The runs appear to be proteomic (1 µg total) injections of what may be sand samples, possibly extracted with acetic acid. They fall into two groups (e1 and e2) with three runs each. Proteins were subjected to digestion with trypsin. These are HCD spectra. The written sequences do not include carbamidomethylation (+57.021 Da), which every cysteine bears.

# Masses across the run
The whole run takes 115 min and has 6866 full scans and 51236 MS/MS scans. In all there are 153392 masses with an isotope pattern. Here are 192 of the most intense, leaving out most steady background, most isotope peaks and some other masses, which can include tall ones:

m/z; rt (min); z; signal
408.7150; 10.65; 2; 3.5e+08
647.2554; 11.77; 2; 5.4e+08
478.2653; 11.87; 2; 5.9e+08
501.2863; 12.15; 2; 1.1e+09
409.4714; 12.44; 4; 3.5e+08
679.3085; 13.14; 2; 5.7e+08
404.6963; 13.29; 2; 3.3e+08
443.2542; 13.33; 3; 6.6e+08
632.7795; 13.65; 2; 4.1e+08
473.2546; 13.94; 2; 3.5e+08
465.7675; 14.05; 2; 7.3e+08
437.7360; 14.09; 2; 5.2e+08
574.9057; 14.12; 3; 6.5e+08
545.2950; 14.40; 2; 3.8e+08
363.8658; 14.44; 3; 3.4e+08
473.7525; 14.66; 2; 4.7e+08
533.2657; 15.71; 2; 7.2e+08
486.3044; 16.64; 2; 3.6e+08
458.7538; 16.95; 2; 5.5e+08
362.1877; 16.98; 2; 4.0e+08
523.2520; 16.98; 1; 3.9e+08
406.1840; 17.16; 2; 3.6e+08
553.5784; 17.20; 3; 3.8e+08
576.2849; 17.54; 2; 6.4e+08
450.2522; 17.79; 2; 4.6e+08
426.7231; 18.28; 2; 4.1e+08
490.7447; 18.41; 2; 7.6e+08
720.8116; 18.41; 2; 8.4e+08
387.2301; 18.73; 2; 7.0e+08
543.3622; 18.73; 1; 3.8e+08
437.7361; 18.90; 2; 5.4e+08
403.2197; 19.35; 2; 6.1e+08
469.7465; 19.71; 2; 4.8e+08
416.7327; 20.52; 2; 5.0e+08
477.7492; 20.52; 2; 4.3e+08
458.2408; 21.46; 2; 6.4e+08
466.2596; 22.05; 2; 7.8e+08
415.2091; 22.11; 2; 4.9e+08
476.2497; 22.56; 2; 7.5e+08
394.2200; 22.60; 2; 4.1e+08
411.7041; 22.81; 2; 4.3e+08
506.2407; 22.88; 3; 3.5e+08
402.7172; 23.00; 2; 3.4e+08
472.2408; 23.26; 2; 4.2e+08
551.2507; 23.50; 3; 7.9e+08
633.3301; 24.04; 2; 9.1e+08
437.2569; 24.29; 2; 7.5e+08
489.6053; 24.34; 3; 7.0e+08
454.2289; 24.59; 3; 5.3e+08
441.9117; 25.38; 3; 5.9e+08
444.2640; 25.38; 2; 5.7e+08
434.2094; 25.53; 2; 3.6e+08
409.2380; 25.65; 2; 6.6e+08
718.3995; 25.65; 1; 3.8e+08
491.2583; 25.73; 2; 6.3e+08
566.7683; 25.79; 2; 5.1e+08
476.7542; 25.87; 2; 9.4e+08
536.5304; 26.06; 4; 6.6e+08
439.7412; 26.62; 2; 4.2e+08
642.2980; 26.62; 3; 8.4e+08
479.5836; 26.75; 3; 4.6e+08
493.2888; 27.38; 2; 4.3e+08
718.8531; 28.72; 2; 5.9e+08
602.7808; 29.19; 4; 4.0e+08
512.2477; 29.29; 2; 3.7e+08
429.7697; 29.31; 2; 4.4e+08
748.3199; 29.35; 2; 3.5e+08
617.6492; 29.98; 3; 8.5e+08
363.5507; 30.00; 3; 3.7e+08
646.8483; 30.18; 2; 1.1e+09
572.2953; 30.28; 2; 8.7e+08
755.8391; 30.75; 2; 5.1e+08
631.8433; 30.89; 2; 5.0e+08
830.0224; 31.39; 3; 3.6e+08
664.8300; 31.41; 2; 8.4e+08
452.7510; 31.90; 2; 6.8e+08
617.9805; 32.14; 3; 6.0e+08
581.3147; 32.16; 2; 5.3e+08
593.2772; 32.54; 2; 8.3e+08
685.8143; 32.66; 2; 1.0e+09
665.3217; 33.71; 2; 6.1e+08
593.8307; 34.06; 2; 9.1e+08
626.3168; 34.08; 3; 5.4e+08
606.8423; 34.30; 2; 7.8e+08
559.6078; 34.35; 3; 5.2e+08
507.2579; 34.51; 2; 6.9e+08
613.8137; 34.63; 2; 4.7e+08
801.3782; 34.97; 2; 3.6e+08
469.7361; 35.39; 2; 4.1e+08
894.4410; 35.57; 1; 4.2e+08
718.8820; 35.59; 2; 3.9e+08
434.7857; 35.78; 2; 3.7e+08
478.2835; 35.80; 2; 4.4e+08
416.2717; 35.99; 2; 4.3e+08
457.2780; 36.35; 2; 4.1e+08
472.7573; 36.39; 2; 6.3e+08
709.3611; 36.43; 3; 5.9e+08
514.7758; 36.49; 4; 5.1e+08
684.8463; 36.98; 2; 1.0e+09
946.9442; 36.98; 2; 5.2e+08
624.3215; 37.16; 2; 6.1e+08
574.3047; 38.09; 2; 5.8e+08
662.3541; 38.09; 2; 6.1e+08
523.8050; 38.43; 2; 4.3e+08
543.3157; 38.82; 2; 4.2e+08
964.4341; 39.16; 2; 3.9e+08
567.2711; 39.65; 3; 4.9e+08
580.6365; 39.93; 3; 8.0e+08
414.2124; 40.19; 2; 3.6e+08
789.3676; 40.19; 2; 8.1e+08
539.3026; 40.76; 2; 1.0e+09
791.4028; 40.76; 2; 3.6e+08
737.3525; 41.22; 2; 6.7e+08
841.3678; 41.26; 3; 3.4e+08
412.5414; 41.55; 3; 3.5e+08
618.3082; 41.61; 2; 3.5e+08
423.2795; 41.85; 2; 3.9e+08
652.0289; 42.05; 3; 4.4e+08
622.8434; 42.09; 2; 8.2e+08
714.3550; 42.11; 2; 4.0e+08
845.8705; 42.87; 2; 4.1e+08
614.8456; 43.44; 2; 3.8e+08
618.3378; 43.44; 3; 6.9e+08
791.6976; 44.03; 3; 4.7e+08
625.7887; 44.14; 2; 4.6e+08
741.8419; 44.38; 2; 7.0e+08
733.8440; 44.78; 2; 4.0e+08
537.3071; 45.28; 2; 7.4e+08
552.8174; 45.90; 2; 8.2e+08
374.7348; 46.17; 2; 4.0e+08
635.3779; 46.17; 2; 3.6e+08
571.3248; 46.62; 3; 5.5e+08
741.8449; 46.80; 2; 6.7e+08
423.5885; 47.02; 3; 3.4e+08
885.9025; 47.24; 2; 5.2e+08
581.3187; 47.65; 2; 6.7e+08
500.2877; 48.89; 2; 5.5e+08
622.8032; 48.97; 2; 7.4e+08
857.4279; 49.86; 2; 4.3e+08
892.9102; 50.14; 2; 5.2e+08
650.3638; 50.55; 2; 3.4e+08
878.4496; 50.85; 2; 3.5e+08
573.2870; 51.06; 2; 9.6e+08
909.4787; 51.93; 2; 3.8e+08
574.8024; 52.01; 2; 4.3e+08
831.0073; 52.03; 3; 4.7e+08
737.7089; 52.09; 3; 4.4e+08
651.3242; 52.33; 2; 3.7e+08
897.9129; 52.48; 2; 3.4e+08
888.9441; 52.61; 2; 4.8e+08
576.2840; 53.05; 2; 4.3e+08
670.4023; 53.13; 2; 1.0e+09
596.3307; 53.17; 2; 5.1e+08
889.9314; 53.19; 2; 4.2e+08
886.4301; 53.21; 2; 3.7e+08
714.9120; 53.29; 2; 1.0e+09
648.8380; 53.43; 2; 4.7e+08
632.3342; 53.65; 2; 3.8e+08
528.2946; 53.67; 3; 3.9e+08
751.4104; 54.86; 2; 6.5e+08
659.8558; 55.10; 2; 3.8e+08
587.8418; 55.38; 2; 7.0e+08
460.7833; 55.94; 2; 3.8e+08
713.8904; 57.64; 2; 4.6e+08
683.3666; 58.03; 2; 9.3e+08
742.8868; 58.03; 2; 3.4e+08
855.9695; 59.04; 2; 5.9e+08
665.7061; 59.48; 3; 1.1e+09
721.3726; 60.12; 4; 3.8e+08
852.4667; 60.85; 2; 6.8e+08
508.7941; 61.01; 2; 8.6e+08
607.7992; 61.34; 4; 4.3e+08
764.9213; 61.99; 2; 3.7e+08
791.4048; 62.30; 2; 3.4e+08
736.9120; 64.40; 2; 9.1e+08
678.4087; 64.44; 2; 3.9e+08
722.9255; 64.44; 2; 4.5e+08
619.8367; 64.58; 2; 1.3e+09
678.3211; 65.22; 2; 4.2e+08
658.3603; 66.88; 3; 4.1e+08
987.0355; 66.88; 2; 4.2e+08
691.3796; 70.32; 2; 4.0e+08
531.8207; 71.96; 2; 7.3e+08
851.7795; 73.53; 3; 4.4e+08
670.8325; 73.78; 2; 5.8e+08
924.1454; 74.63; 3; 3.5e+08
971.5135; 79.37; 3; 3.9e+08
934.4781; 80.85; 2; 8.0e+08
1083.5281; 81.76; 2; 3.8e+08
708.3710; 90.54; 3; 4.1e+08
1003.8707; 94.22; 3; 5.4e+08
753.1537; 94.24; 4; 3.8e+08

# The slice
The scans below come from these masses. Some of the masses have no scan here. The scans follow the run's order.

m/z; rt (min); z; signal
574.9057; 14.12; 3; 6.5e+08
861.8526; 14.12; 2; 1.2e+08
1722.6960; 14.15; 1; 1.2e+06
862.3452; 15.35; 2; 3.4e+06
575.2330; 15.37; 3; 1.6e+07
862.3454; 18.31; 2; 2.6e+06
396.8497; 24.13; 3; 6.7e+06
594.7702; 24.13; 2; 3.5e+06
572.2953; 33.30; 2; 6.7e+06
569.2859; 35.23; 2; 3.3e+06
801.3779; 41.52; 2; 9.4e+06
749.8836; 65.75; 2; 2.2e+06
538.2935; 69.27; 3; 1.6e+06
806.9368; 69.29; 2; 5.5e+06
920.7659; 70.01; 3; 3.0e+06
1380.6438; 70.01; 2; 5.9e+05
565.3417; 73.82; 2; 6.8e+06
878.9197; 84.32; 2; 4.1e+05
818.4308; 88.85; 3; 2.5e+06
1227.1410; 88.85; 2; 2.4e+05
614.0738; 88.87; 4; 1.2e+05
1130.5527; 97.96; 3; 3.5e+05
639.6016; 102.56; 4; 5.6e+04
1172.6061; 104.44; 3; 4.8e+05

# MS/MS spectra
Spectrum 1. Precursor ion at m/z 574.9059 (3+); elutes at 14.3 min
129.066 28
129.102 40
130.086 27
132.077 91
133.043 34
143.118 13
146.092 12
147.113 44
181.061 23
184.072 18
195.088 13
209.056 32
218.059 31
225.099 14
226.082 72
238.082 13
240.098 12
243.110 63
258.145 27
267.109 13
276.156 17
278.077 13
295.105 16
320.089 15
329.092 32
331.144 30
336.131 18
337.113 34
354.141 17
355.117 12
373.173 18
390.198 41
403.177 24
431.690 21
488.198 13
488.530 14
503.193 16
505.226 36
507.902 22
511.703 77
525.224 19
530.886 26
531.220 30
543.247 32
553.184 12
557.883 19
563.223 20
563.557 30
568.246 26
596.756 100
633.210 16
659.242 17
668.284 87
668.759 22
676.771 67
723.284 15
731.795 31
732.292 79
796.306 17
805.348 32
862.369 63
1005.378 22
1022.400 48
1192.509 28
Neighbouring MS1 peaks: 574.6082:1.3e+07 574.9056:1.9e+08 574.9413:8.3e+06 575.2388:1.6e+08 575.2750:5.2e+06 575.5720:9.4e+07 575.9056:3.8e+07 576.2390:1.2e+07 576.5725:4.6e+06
Explained peaks: 596.756 y10++, 668.284 y5, 732.292 y12-NH3++, 511.703 y8++, 226.082 b2-NH3, 676.771 y11++, 243.110 b2, 862.369 y7, 1022.400 y8, 147.113 y1, 390.198 y3, 129.102 y1-H2O, 505.226 y4, 133.043 immonium C(cam), 805.348 y6, 218.059 int. CG, 731.795 y12-H2O++, 331.144 int. CGL, 1192.509 y10, 258.145 y2-H2O, 130.086 y1-NH3, 568.246 y9++, 403.177 y6++, 1005.378 y8-NH3, 431.690 y7++, 373.173 y3-NH3, 276.156 y2, 354.141 b3-NH3, 503.193 y8-NH3++, 225.099 b2-H2O, 488.198 y4-NH3, 195.088 int. GH, 355.117 int. CGH
Match: NQQCGLCGHYDNEK
How sure: 99%
Lower-ranked matches: none found

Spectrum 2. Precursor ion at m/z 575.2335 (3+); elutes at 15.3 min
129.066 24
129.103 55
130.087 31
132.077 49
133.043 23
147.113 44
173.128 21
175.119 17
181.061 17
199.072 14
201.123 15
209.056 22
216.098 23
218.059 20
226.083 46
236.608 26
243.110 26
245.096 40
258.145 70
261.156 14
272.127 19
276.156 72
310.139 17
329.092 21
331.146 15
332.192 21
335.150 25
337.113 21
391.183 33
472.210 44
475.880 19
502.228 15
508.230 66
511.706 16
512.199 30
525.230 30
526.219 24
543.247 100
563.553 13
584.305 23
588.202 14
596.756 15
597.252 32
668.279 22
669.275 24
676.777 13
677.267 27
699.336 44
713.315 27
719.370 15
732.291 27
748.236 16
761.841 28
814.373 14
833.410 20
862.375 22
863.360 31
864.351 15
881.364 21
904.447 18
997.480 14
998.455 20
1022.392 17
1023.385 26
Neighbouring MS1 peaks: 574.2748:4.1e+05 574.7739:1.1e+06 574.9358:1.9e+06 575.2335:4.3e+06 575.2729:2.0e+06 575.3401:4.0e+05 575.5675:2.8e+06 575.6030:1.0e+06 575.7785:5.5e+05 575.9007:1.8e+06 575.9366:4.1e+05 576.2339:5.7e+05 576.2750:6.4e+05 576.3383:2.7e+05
Against scan 1, this peptide measures about 0.98 Da heavier. The peaks in common include scan 1's b2, y1 and y2. Shifted by that mass, divided by the ion's charge: that scan's y3 to 391.183, y5 to 669.275, y7 to 863.360, y8 to 1023.385, y8++ to 512.199.
Explained peaks: 276.156 y2, 258.145 y2-H2O, 129.103 y1-H2O, 226.083 b2-NH3, 147.113 y1, 245.096 y4-NH3++, 391.183 y3, 597.252 y10++, 863.360 y7, 130.087 y1-NH3, 512.199 y8++, 732.291 y12-H2O++, 677.267 y11++, 243.110 b2, 1023.385 y8, 669.275 y5, 133.043 immonium C(cam), 331.146 int. CGL
Match: NQQCGLCGHYDN(deam)EK
How sure: 99%
Lower-ranked matches: none found

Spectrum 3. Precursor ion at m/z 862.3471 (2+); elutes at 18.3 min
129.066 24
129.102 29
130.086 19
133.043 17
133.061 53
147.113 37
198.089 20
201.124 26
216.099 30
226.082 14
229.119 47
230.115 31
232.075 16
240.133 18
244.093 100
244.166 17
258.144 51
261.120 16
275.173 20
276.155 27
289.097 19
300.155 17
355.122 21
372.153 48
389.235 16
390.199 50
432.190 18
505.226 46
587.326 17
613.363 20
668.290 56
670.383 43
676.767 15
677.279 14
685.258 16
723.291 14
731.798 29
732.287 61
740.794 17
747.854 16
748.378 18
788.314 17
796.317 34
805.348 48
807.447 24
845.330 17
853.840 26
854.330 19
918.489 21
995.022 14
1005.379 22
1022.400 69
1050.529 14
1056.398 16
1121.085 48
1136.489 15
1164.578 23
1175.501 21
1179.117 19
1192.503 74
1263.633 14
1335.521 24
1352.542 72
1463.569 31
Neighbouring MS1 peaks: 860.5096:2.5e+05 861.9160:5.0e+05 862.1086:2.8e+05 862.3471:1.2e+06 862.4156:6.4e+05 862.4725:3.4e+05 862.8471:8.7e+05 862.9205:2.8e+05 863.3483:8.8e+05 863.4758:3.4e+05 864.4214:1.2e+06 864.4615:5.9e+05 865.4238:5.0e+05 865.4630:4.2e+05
Relative to scan 1, the neutral mass is about 0.98 Da heavier. The peaks in common include that scan's y2, y3, y4, y5, y6, y8, y10 and y11++. Shifted by that mass: scan 1's b2 to 244.093.
Explained peaks: 244.093 b2, 1192.503 y10, 1352.542 y11, 1022.400 y8, 732.287 y12-NH3++, 668.290 y5, 258.144 y2-H2O, 390.199 y3, 805.348 y6, 372.153 b3, 505.226 y4, 147.113 y1, 796.317 y13-NH3++, 1463.569 y12-NH3, 216.099 a2, 129.102 y1-H2O, 731.798 y12-H2O++, 276.155 y2, 853.840 p-NH3++, 1335.521 y11-NH3, 1005.379 y8-NH3, 355.122 b3-NH3, 130.086 y1-NH3, 289.097 int. QC, 788.314 y6-NH3, 740.794 y12++, 133.043 immonium C(cam), 1056.398 b9, 685.258 b6-NH3, 676.767 y11++, 226.082 b2-H2O
Match: N(deam)QQCGLCGHYDNEK
How sure: 65%
Lower-ranked matches: NQ(deam)QCGLCGHYDNEK (35%)

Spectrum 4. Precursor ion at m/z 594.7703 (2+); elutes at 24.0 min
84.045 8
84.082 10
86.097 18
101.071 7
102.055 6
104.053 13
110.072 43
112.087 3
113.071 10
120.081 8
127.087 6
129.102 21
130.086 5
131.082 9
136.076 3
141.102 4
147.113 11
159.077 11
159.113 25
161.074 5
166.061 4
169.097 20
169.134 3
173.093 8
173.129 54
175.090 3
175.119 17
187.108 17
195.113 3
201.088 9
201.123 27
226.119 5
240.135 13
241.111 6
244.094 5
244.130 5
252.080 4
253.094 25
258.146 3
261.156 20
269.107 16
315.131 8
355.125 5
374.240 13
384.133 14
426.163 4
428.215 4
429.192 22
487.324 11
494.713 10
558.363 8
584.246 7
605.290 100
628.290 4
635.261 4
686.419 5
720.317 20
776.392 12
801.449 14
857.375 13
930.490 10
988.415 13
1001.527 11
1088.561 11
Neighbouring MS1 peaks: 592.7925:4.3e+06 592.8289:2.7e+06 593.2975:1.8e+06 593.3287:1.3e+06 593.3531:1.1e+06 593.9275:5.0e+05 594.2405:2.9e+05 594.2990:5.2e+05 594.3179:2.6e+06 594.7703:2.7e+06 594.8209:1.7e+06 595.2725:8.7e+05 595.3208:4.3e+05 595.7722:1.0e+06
Explained peaks: 605.290 y5, 173.129 a2, 110.072 immonium H, 201.123 b2, 253.094 int. HD, 429.192 y7++, 720.317 y6, 175.119 y1, 269.107 int. MH, 384.133 int. MHD, 857.375 y7, 104.053 immonium M, 988.415 y8, 494.713 y8++, 584.246 b5, 241.111 int. MH-CO, 112.087 immonium R-NH3
Match: TVMHDPMAMR
How sure: 99%
Lower-ranked matches: none found

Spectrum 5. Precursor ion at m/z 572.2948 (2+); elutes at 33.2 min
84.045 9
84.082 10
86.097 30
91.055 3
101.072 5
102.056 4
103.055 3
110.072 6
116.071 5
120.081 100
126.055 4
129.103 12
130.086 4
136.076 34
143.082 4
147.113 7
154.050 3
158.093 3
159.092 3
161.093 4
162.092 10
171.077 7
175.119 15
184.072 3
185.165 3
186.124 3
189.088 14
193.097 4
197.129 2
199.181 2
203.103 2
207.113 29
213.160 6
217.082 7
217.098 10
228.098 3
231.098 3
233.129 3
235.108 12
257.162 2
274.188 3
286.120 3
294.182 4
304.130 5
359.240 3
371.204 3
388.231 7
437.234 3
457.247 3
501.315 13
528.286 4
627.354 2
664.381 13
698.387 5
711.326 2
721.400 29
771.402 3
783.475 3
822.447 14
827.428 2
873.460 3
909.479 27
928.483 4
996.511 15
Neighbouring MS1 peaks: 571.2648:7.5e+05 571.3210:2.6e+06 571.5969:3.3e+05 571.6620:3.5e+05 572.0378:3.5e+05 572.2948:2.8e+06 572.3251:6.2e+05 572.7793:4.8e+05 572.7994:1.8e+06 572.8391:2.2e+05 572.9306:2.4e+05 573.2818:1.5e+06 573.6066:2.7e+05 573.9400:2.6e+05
Explained peaks: 120.081 immonium F, 136.076 immonium Y, 86.097 immonium L/I, 721.400 y6, 207.113 a2, 909.479 y8, 996.511 y9, 175.119 y1, 822.447 y7, 189.088 int. ST, 664.381 y5, 501.315 y4, 235.108 b2, 217.098 b2-H2O, 171.077 int. ST-H2O, 388.231 y3, 304.130 b3-H2O, 161.093 int. ST-CO, 371.204 y3-NH3, 274.188 y2, 158.093 y1-NH3, 257.162 y2-NH3
Match: FSSTGYINVR
How sure: 99%
Lower-ranked matches: none found

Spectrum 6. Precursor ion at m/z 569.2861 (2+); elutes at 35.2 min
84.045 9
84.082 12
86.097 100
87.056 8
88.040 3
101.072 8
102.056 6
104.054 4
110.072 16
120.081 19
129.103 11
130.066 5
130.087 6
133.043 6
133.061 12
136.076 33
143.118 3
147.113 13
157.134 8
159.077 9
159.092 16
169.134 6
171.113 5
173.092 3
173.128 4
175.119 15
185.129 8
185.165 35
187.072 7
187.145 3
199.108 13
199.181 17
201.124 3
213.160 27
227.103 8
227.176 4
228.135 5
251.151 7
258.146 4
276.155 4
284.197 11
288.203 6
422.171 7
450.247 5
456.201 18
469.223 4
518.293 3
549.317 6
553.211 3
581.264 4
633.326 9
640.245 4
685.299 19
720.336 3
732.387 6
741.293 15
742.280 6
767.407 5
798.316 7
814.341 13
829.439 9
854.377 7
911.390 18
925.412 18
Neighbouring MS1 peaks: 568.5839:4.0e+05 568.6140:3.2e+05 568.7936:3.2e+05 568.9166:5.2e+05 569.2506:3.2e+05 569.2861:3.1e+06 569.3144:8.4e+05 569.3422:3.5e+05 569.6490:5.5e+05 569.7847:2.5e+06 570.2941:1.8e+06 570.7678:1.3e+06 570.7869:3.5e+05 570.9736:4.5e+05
Explained peaks: 86.097 immonium L/I, 185.165 a2, 213.160 b2, 925.412 y8, 741.293 y6, 147.113 y1, 84.082 immonium K-NH3, 129.103 y1-H2O, 284.197 b3, 422.171 y3, 854.377 y7, 133.043 immonium C(cam), 130.087 y1-NH3, 104.054 immonium M, 640.245 y5, 88.040 immonium D, 553.211 y4
Match: VLALTSMCDK
How sure: 99%
Lower-ranked matches: none found

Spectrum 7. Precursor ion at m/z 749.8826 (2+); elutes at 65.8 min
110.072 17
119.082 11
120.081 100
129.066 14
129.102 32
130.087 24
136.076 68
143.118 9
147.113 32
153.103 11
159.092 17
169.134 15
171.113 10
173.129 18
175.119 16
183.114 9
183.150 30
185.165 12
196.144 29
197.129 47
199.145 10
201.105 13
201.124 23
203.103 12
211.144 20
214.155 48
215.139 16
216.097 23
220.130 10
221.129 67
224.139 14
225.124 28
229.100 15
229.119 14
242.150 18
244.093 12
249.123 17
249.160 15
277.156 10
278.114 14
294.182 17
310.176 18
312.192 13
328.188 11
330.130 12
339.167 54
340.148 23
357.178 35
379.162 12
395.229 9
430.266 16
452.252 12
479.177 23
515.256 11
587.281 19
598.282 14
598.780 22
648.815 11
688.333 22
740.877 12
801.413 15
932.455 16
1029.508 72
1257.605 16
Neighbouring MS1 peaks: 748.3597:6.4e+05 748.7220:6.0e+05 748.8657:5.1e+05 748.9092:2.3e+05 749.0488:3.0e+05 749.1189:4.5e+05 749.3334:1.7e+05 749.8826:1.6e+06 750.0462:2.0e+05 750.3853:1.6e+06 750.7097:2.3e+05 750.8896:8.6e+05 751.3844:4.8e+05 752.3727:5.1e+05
Explained peaks: 1029.508 y8, 136.076 immonium Y, 339.167 b3-H2O, 214.155 a2, 357.178 b3, 147.113 y1, 129.102 y1-H2O, 225.124 b2-NH3, 130.087 y1-NH3, 340.148 b3-NH3, 688.333 y5, 587.281 y4, 310.176 y2, 242.150 b2, 932.455 y7, 801.413 y6, 224.139 b2-H2O, 379.162 int. TNY, 452.252 b4-H2O, 740.877 p-H2O++, 515.256 y8++
Match: QLDLPMLTNYYK
How sure: 99%
Lower-ranked matches: none found

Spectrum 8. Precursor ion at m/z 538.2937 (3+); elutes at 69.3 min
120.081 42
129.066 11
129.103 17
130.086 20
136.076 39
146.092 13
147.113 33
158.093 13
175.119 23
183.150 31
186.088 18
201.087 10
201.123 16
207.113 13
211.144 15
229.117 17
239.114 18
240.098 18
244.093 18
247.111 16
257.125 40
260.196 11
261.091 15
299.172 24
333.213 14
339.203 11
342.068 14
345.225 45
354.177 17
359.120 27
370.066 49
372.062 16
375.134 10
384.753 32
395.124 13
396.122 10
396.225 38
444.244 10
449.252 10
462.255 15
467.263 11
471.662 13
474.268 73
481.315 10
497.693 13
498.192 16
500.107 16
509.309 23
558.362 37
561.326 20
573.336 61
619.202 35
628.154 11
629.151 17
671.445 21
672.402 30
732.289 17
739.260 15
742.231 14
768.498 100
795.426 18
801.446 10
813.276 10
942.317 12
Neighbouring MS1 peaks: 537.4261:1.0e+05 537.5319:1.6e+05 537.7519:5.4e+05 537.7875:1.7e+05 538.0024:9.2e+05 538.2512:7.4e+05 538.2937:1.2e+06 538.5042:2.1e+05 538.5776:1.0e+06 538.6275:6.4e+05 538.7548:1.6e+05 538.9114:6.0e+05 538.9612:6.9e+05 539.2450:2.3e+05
Explained peaks: 768.498 y7, 396.225 int. PLGQ, 558.362 y5, 619.202 b5, 147.113 y1, 384.753 y7++, 359.120 int. NED, 299.172 int. LGQ, 509.309 int. PLGQI, 671.445 y6, 130.086 y1-NH3, 129.103 y1-H2O, 732.289 b6, 261.091 b2, 260.196 y2, 375.134 b3
Match: MENEDILPLGQILK
How sure: 99%
Lower-ranked matches: none found

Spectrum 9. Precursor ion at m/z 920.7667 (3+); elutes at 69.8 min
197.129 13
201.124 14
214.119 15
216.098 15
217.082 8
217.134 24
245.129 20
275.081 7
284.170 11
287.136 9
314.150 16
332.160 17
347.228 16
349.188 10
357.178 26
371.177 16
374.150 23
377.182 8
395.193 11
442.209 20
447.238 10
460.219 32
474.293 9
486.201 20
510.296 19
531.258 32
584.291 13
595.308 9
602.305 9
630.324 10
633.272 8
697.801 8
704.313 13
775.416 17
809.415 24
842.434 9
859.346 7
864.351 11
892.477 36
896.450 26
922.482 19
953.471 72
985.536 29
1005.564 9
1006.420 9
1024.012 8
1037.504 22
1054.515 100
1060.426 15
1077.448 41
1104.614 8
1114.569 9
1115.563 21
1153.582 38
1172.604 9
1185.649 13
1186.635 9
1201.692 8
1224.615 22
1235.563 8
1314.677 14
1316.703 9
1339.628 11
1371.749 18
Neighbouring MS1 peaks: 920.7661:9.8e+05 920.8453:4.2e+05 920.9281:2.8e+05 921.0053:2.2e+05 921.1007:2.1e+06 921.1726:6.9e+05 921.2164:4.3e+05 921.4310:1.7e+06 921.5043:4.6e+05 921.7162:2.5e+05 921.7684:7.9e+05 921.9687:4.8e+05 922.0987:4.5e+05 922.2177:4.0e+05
Explained peaks: 1054.515 y10, 953.471 y9, 1077.448 b9, 1153.582 y11, 460.219 int. PFSQ, 531.258 int. PFSQA, 896.450 y8, 809.415 y7, 217.134 int. PF-CO, 374.150 b3, 1224.615 y12, 1037.504 y10-NH3, 486.201 int. PLCD, 245.129 int. PF, 510.296 y4, 332.160 int. PFS, 347.228 y3, 371.177 int. CPL, 314.150 int. PFS-H2O, 1060.426 b9-NH3, 214.119 b2, 216.098 int. SQ, 201.124 int. VT, 584.291 b5, 704.313 int. PLCDFA, 630.324 int. PFSQAV, 1006.420 b8, 842.434 y16++, 287.136 int. SQA, 633.272 int. PLCDF, 859.346 b7, 275.081 int. NC
Match: VNCPLCDFAPFSQAVTGSGNQYSIK
How sure: 99%
Lower-ranked matches: none found

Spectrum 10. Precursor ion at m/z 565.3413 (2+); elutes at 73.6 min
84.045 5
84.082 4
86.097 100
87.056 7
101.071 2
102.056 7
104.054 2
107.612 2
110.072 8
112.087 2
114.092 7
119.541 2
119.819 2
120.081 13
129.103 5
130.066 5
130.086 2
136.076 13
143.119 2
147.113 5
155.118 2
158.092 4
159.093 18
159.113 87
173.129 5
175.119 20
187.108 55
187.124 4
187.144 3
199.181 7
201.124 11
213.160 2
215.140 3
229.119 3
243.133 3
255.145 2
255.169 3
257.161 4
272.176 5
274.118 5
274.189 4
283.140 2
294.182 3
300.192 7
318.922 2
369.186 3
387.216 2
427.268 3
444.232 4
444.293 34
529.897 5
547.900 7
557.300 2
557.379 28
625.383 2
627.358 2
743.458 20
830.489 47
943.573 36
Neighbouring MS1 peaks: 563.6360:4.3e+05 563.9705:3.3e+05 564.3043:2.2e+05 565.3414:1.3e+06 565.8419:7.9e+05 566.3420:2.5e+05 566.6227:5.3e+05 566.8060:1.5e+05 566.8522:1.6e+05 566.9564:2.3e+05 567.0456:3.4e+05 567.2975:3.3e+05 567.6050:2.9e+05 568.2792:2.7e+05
Explained peaks: 86.097 immonium L/I, 159.113 a2, 187.108 b2, 830.489 y7, 943.573 y8, 444.293 y4, 557.379 y5, 743.458 y6, 175.119 y1, 159.093 immonium W, 201.124 int. LS, 300.192 b3, 274.118 int. SW, 173.129 int. LS-CO, 158.092 y1-NH3, 257.161 y2-NH3, 274.189 y2, 427.268 y4-NH3, 213.160 int. VL, 112.087 immonium R-NH3
Match: SVLSWIGLVR
How sure: 99%
Lower-ranked matches: none found

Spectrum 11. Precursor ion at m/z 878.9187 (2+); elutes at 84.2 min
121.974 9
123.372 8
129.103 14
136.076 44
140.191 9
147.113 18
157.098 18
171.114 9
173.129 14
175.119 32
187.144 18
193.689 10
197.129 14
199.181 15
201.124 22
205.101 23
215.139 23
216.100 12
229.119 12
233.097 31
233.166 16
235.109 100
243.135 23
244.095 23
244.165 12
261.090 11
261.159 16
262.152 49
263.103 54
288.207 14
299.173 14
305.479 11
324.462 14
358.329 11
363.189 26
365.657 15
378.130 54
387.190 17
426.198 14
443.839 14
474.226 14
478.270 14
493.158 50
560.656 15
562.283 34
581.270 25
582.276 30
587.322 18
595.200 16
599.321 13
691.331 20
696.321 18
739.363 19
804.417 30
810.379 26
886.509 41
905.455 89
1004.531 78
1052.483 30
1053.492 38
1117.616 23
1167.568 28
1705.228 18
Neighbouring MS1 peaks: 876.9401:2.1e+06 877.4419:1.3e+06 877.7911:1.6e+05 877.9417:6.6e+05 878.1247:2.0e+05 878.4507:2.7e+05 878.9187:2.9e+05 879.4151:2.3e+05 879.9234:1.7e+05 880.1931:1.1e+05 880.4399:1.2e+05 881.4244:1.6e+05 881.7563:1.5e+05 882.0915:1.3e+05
Explained peaks: 235.109 a2, 905.455 y8, 1004.531 y9, 263.103 b2, 378.130 b3, 493.158 b4, 562.283 y5, 804.417 y7, 363.189 y3, 1117.616 y10, 691.331 y6, 739.363 y13-NH3++, 147.113 y1, 129.103 y1-H2O, 474.226 y4-NH3
Match: DFDDFLVTLEAQSEK
How sure: 99%
Lower-ranked matches: none found

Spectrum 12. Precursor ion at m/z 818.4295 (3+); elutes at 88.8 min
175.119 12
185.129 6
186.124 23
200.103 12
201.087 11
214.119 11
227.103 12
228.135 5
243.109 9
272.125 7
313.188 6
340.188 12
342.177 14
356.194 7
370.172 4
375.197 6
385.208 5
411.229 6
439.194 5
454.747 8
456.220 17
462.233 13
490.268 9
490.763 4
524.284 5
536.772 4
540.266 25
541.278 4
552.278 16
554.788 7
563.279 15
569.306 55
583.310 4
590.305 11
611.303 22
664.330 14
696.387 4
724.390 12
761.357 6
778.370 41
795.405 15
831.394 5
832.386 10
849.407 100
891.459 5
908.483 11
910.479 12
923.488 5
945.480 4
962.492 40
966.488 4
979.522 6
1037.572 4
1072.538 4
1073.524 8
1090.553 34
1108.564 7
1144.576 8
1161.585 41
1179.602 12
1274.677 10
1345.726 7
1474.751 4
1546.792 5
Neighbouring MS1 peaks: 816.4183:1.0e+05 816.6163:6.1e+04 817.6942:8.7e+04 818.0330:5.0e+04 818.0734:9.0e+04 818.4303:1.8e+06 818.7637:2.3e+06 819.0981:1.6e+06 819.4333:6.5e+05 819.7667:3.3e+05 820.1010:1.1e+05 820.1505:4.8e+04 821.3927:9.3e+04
Explained peaks: 849.407 y8, 569.306 b5, 778.370 y7, 1161.585 y11, 962.492 y9, 1090.553 y10, 540.266 int. PEIAE, 186.124 a2, 611.303 int. PEIAEA, 456.220 b4, 552.278 b5-NH3, 563.279 y5, 795.405 b7, 342.177 b3, 664.330 y6, 462.233 y4, 175.119 y1, 200.103 int. AQ, 340.188 int. LPE, 1179.602 b11, 227.103 int. PE, 908.483 b8, 201.087 int. AE, 214.119 b2, 832.386 y8-NH3, 1274.677 y12, 243.109 int. QN, 1073.524 y10-NH3, 272.125 int. AEA, 356.194 int. QNL, 1108.564 b10, 185.129 int. IA, 313.188 int. IAQ, 375.197 y3, 979.522 b9, 831.394 y8-H2O, 891.459 b8-NH3, 385.208 int. IAEA, 228.135 int. VQ, 439.194 b4-NH3, 1072.538 y10-H2O, 536.772 y10-H2O++, 1474.751 y14
Match: NVQNLPEIAEAIAQIANTTSAER
How sure: 99%
Lower-ranked matches: none found

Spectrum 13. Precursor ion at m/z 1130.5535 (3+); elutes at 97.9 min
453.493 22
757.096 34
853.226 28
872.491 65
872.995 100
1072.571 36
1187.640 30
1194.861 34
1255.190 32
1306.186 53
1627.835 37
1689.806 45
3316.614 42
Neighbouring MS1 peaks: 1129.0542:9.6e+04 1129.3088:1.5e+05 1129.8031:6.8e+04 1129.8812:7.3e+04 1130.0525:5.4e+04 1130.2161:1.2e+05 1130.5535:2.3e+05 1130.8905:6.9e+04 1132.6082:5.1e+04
Explained peaks: 872.995 y15++ isotope, 872.491 y15++, 3316.614 y29, 1072.571 y19++
Match: AFDDDDVTHVEGEVDPVRDLEIISNELFAK with an M+2 precursor
How sure: 60%
Lower-ranked matches: none found

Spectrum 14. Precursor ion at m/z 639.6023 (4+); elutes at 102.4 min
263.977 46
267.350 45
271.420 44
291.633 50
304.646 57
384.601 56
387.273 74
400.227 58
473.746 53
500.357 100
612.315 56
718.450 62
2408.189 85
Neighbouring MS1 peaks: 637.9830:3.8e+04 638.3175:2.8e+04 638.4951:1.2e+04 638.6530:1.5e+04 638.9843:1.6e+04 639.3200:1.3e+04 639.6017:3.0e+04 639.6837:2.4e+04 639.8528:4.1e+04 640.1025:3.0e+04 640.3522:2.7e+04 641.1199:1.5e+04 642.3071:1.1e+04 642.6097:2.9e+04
Explained peaks: 500.357 y4, 387.273 y3, 400.227 b7++
Match: WNGIKISQIDQVQSEIDTLIVR
How sure: 60%
Lower-ranked matches: none found

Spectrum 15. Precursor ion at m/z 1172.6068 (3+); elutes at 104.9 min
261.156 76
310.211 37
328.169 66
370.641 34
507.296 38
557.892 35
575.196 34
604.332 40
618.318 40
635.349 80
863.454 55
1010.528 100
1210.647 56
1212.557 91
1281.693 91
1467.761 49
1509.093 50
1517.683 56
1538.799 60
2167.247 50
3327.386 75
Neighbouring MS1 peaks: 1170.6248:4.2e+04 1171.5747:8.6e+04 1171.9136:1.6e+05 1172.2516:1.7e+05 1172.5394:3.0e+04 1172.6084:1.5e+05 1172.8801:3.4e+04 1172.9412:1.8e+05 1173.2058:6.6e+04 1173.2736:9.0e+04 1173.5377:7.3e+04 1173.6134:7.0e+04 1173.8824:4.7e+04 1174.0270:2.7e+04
Explained peaks: 1010.528 y9, 1281.693 y12, 635.349 y6, 261.156 y2, 1538.799 y15, 1210.647 y11, 863.454 y8, 1467.761 y14, 618.318 b6, 507.296 y4, 310.211 int. PLV
Match: NATAFLVANSVNTSDYPLVAGQ(deam)ASIFLDGAFVNK
How sure: 50%
Lower-ranked matches: NATAFLVANSVNTSDYPLVAGQASIFLDGAFVNK with an M+1 precursor (40%)

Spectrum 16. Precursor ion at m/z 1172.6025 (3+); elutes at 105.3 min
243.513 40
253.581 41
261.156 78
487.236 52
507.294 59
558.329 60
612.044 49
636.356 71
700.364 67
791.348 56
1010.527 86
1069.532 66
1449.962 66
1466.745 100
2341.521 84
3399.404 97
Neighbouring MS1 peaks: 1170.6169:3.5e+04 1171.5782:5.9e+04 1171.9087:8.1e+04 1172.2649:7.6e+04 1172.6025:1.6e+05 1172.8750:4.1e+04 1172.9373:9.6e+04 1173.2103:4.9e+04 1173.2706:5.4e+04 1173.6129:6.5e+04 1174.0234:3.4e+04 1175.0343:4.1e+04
Explained peaks: 1466.745 y14, 1010.527 y9, 261.156 y2, 700.364 b7-NH3, 507.294 y4, 487.236 b5-H2O
Match: NATAFLVANSVNTSDYPLVAGQASIFLDGAFVNK with an M+1 precursor
How sure: 50%
Lower-ranked matches: none found

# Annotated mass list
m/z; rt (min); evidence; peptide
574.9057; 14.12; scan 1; NQQCGLCGHYDNEK
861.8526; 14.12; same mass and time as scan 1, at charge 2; NQQCGLCGHYDNEK
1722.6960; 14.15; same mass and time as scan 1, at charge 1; NQQCGLCGHYDNEK
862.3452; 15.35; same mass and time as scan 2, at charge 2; NQQCGLCGHYDN(deam)EK
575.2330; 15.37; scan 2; NQQCGLCGHYDN(deam)EK
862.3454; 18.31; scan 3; N(deam)QQCGLCGHYDNEK (site uncertain)
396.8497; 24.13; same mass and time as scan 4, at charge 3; TVMHDPMAMR
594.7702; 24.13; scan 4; TVMHDPMAMR
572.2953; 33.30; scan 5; FSSTGYINVR
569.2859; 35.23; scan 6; VLALTSMCDK
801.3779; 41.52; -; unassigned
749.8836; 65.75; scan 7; QLDLPMLTNYYK
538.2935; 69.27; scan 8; MENEDILPLGQILK
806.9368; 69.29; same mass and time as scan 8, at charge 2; MENEDILPLGQILK
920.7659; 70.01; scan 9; VNCPLCDFAPFSQAVTGSGNQYSIK
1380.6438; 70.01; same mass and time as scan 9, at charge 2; VNCPLCDFAPFSQAVTGSGNQYSIK
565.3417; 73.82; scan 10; SVLSWIGLVR
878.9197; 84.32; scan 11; DFDDFLVTLEAQSEK
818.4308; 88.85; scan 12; NVQNLPEIAEAIAQIANTTSAER
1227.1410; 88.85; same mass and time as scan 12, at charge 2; NVQNLPEIAEAIAQIANTTSAER
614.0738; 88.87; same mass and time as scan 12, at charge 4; NVQNLPEIAEAIAQIANTTSAER
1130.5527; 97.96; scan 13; AFDDDDVTHVEGEVDPVRDLEIISNELFAK with an M+2 precursor (uncertain)
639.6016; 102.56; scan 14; WNGIKISQIDQVQSEIDTLIVR (uncertain)
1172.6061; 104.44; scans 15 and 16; NATAFLVANSVNTSDYPLVAGQ(deam)ASIFLDGAFVNK (uncertain)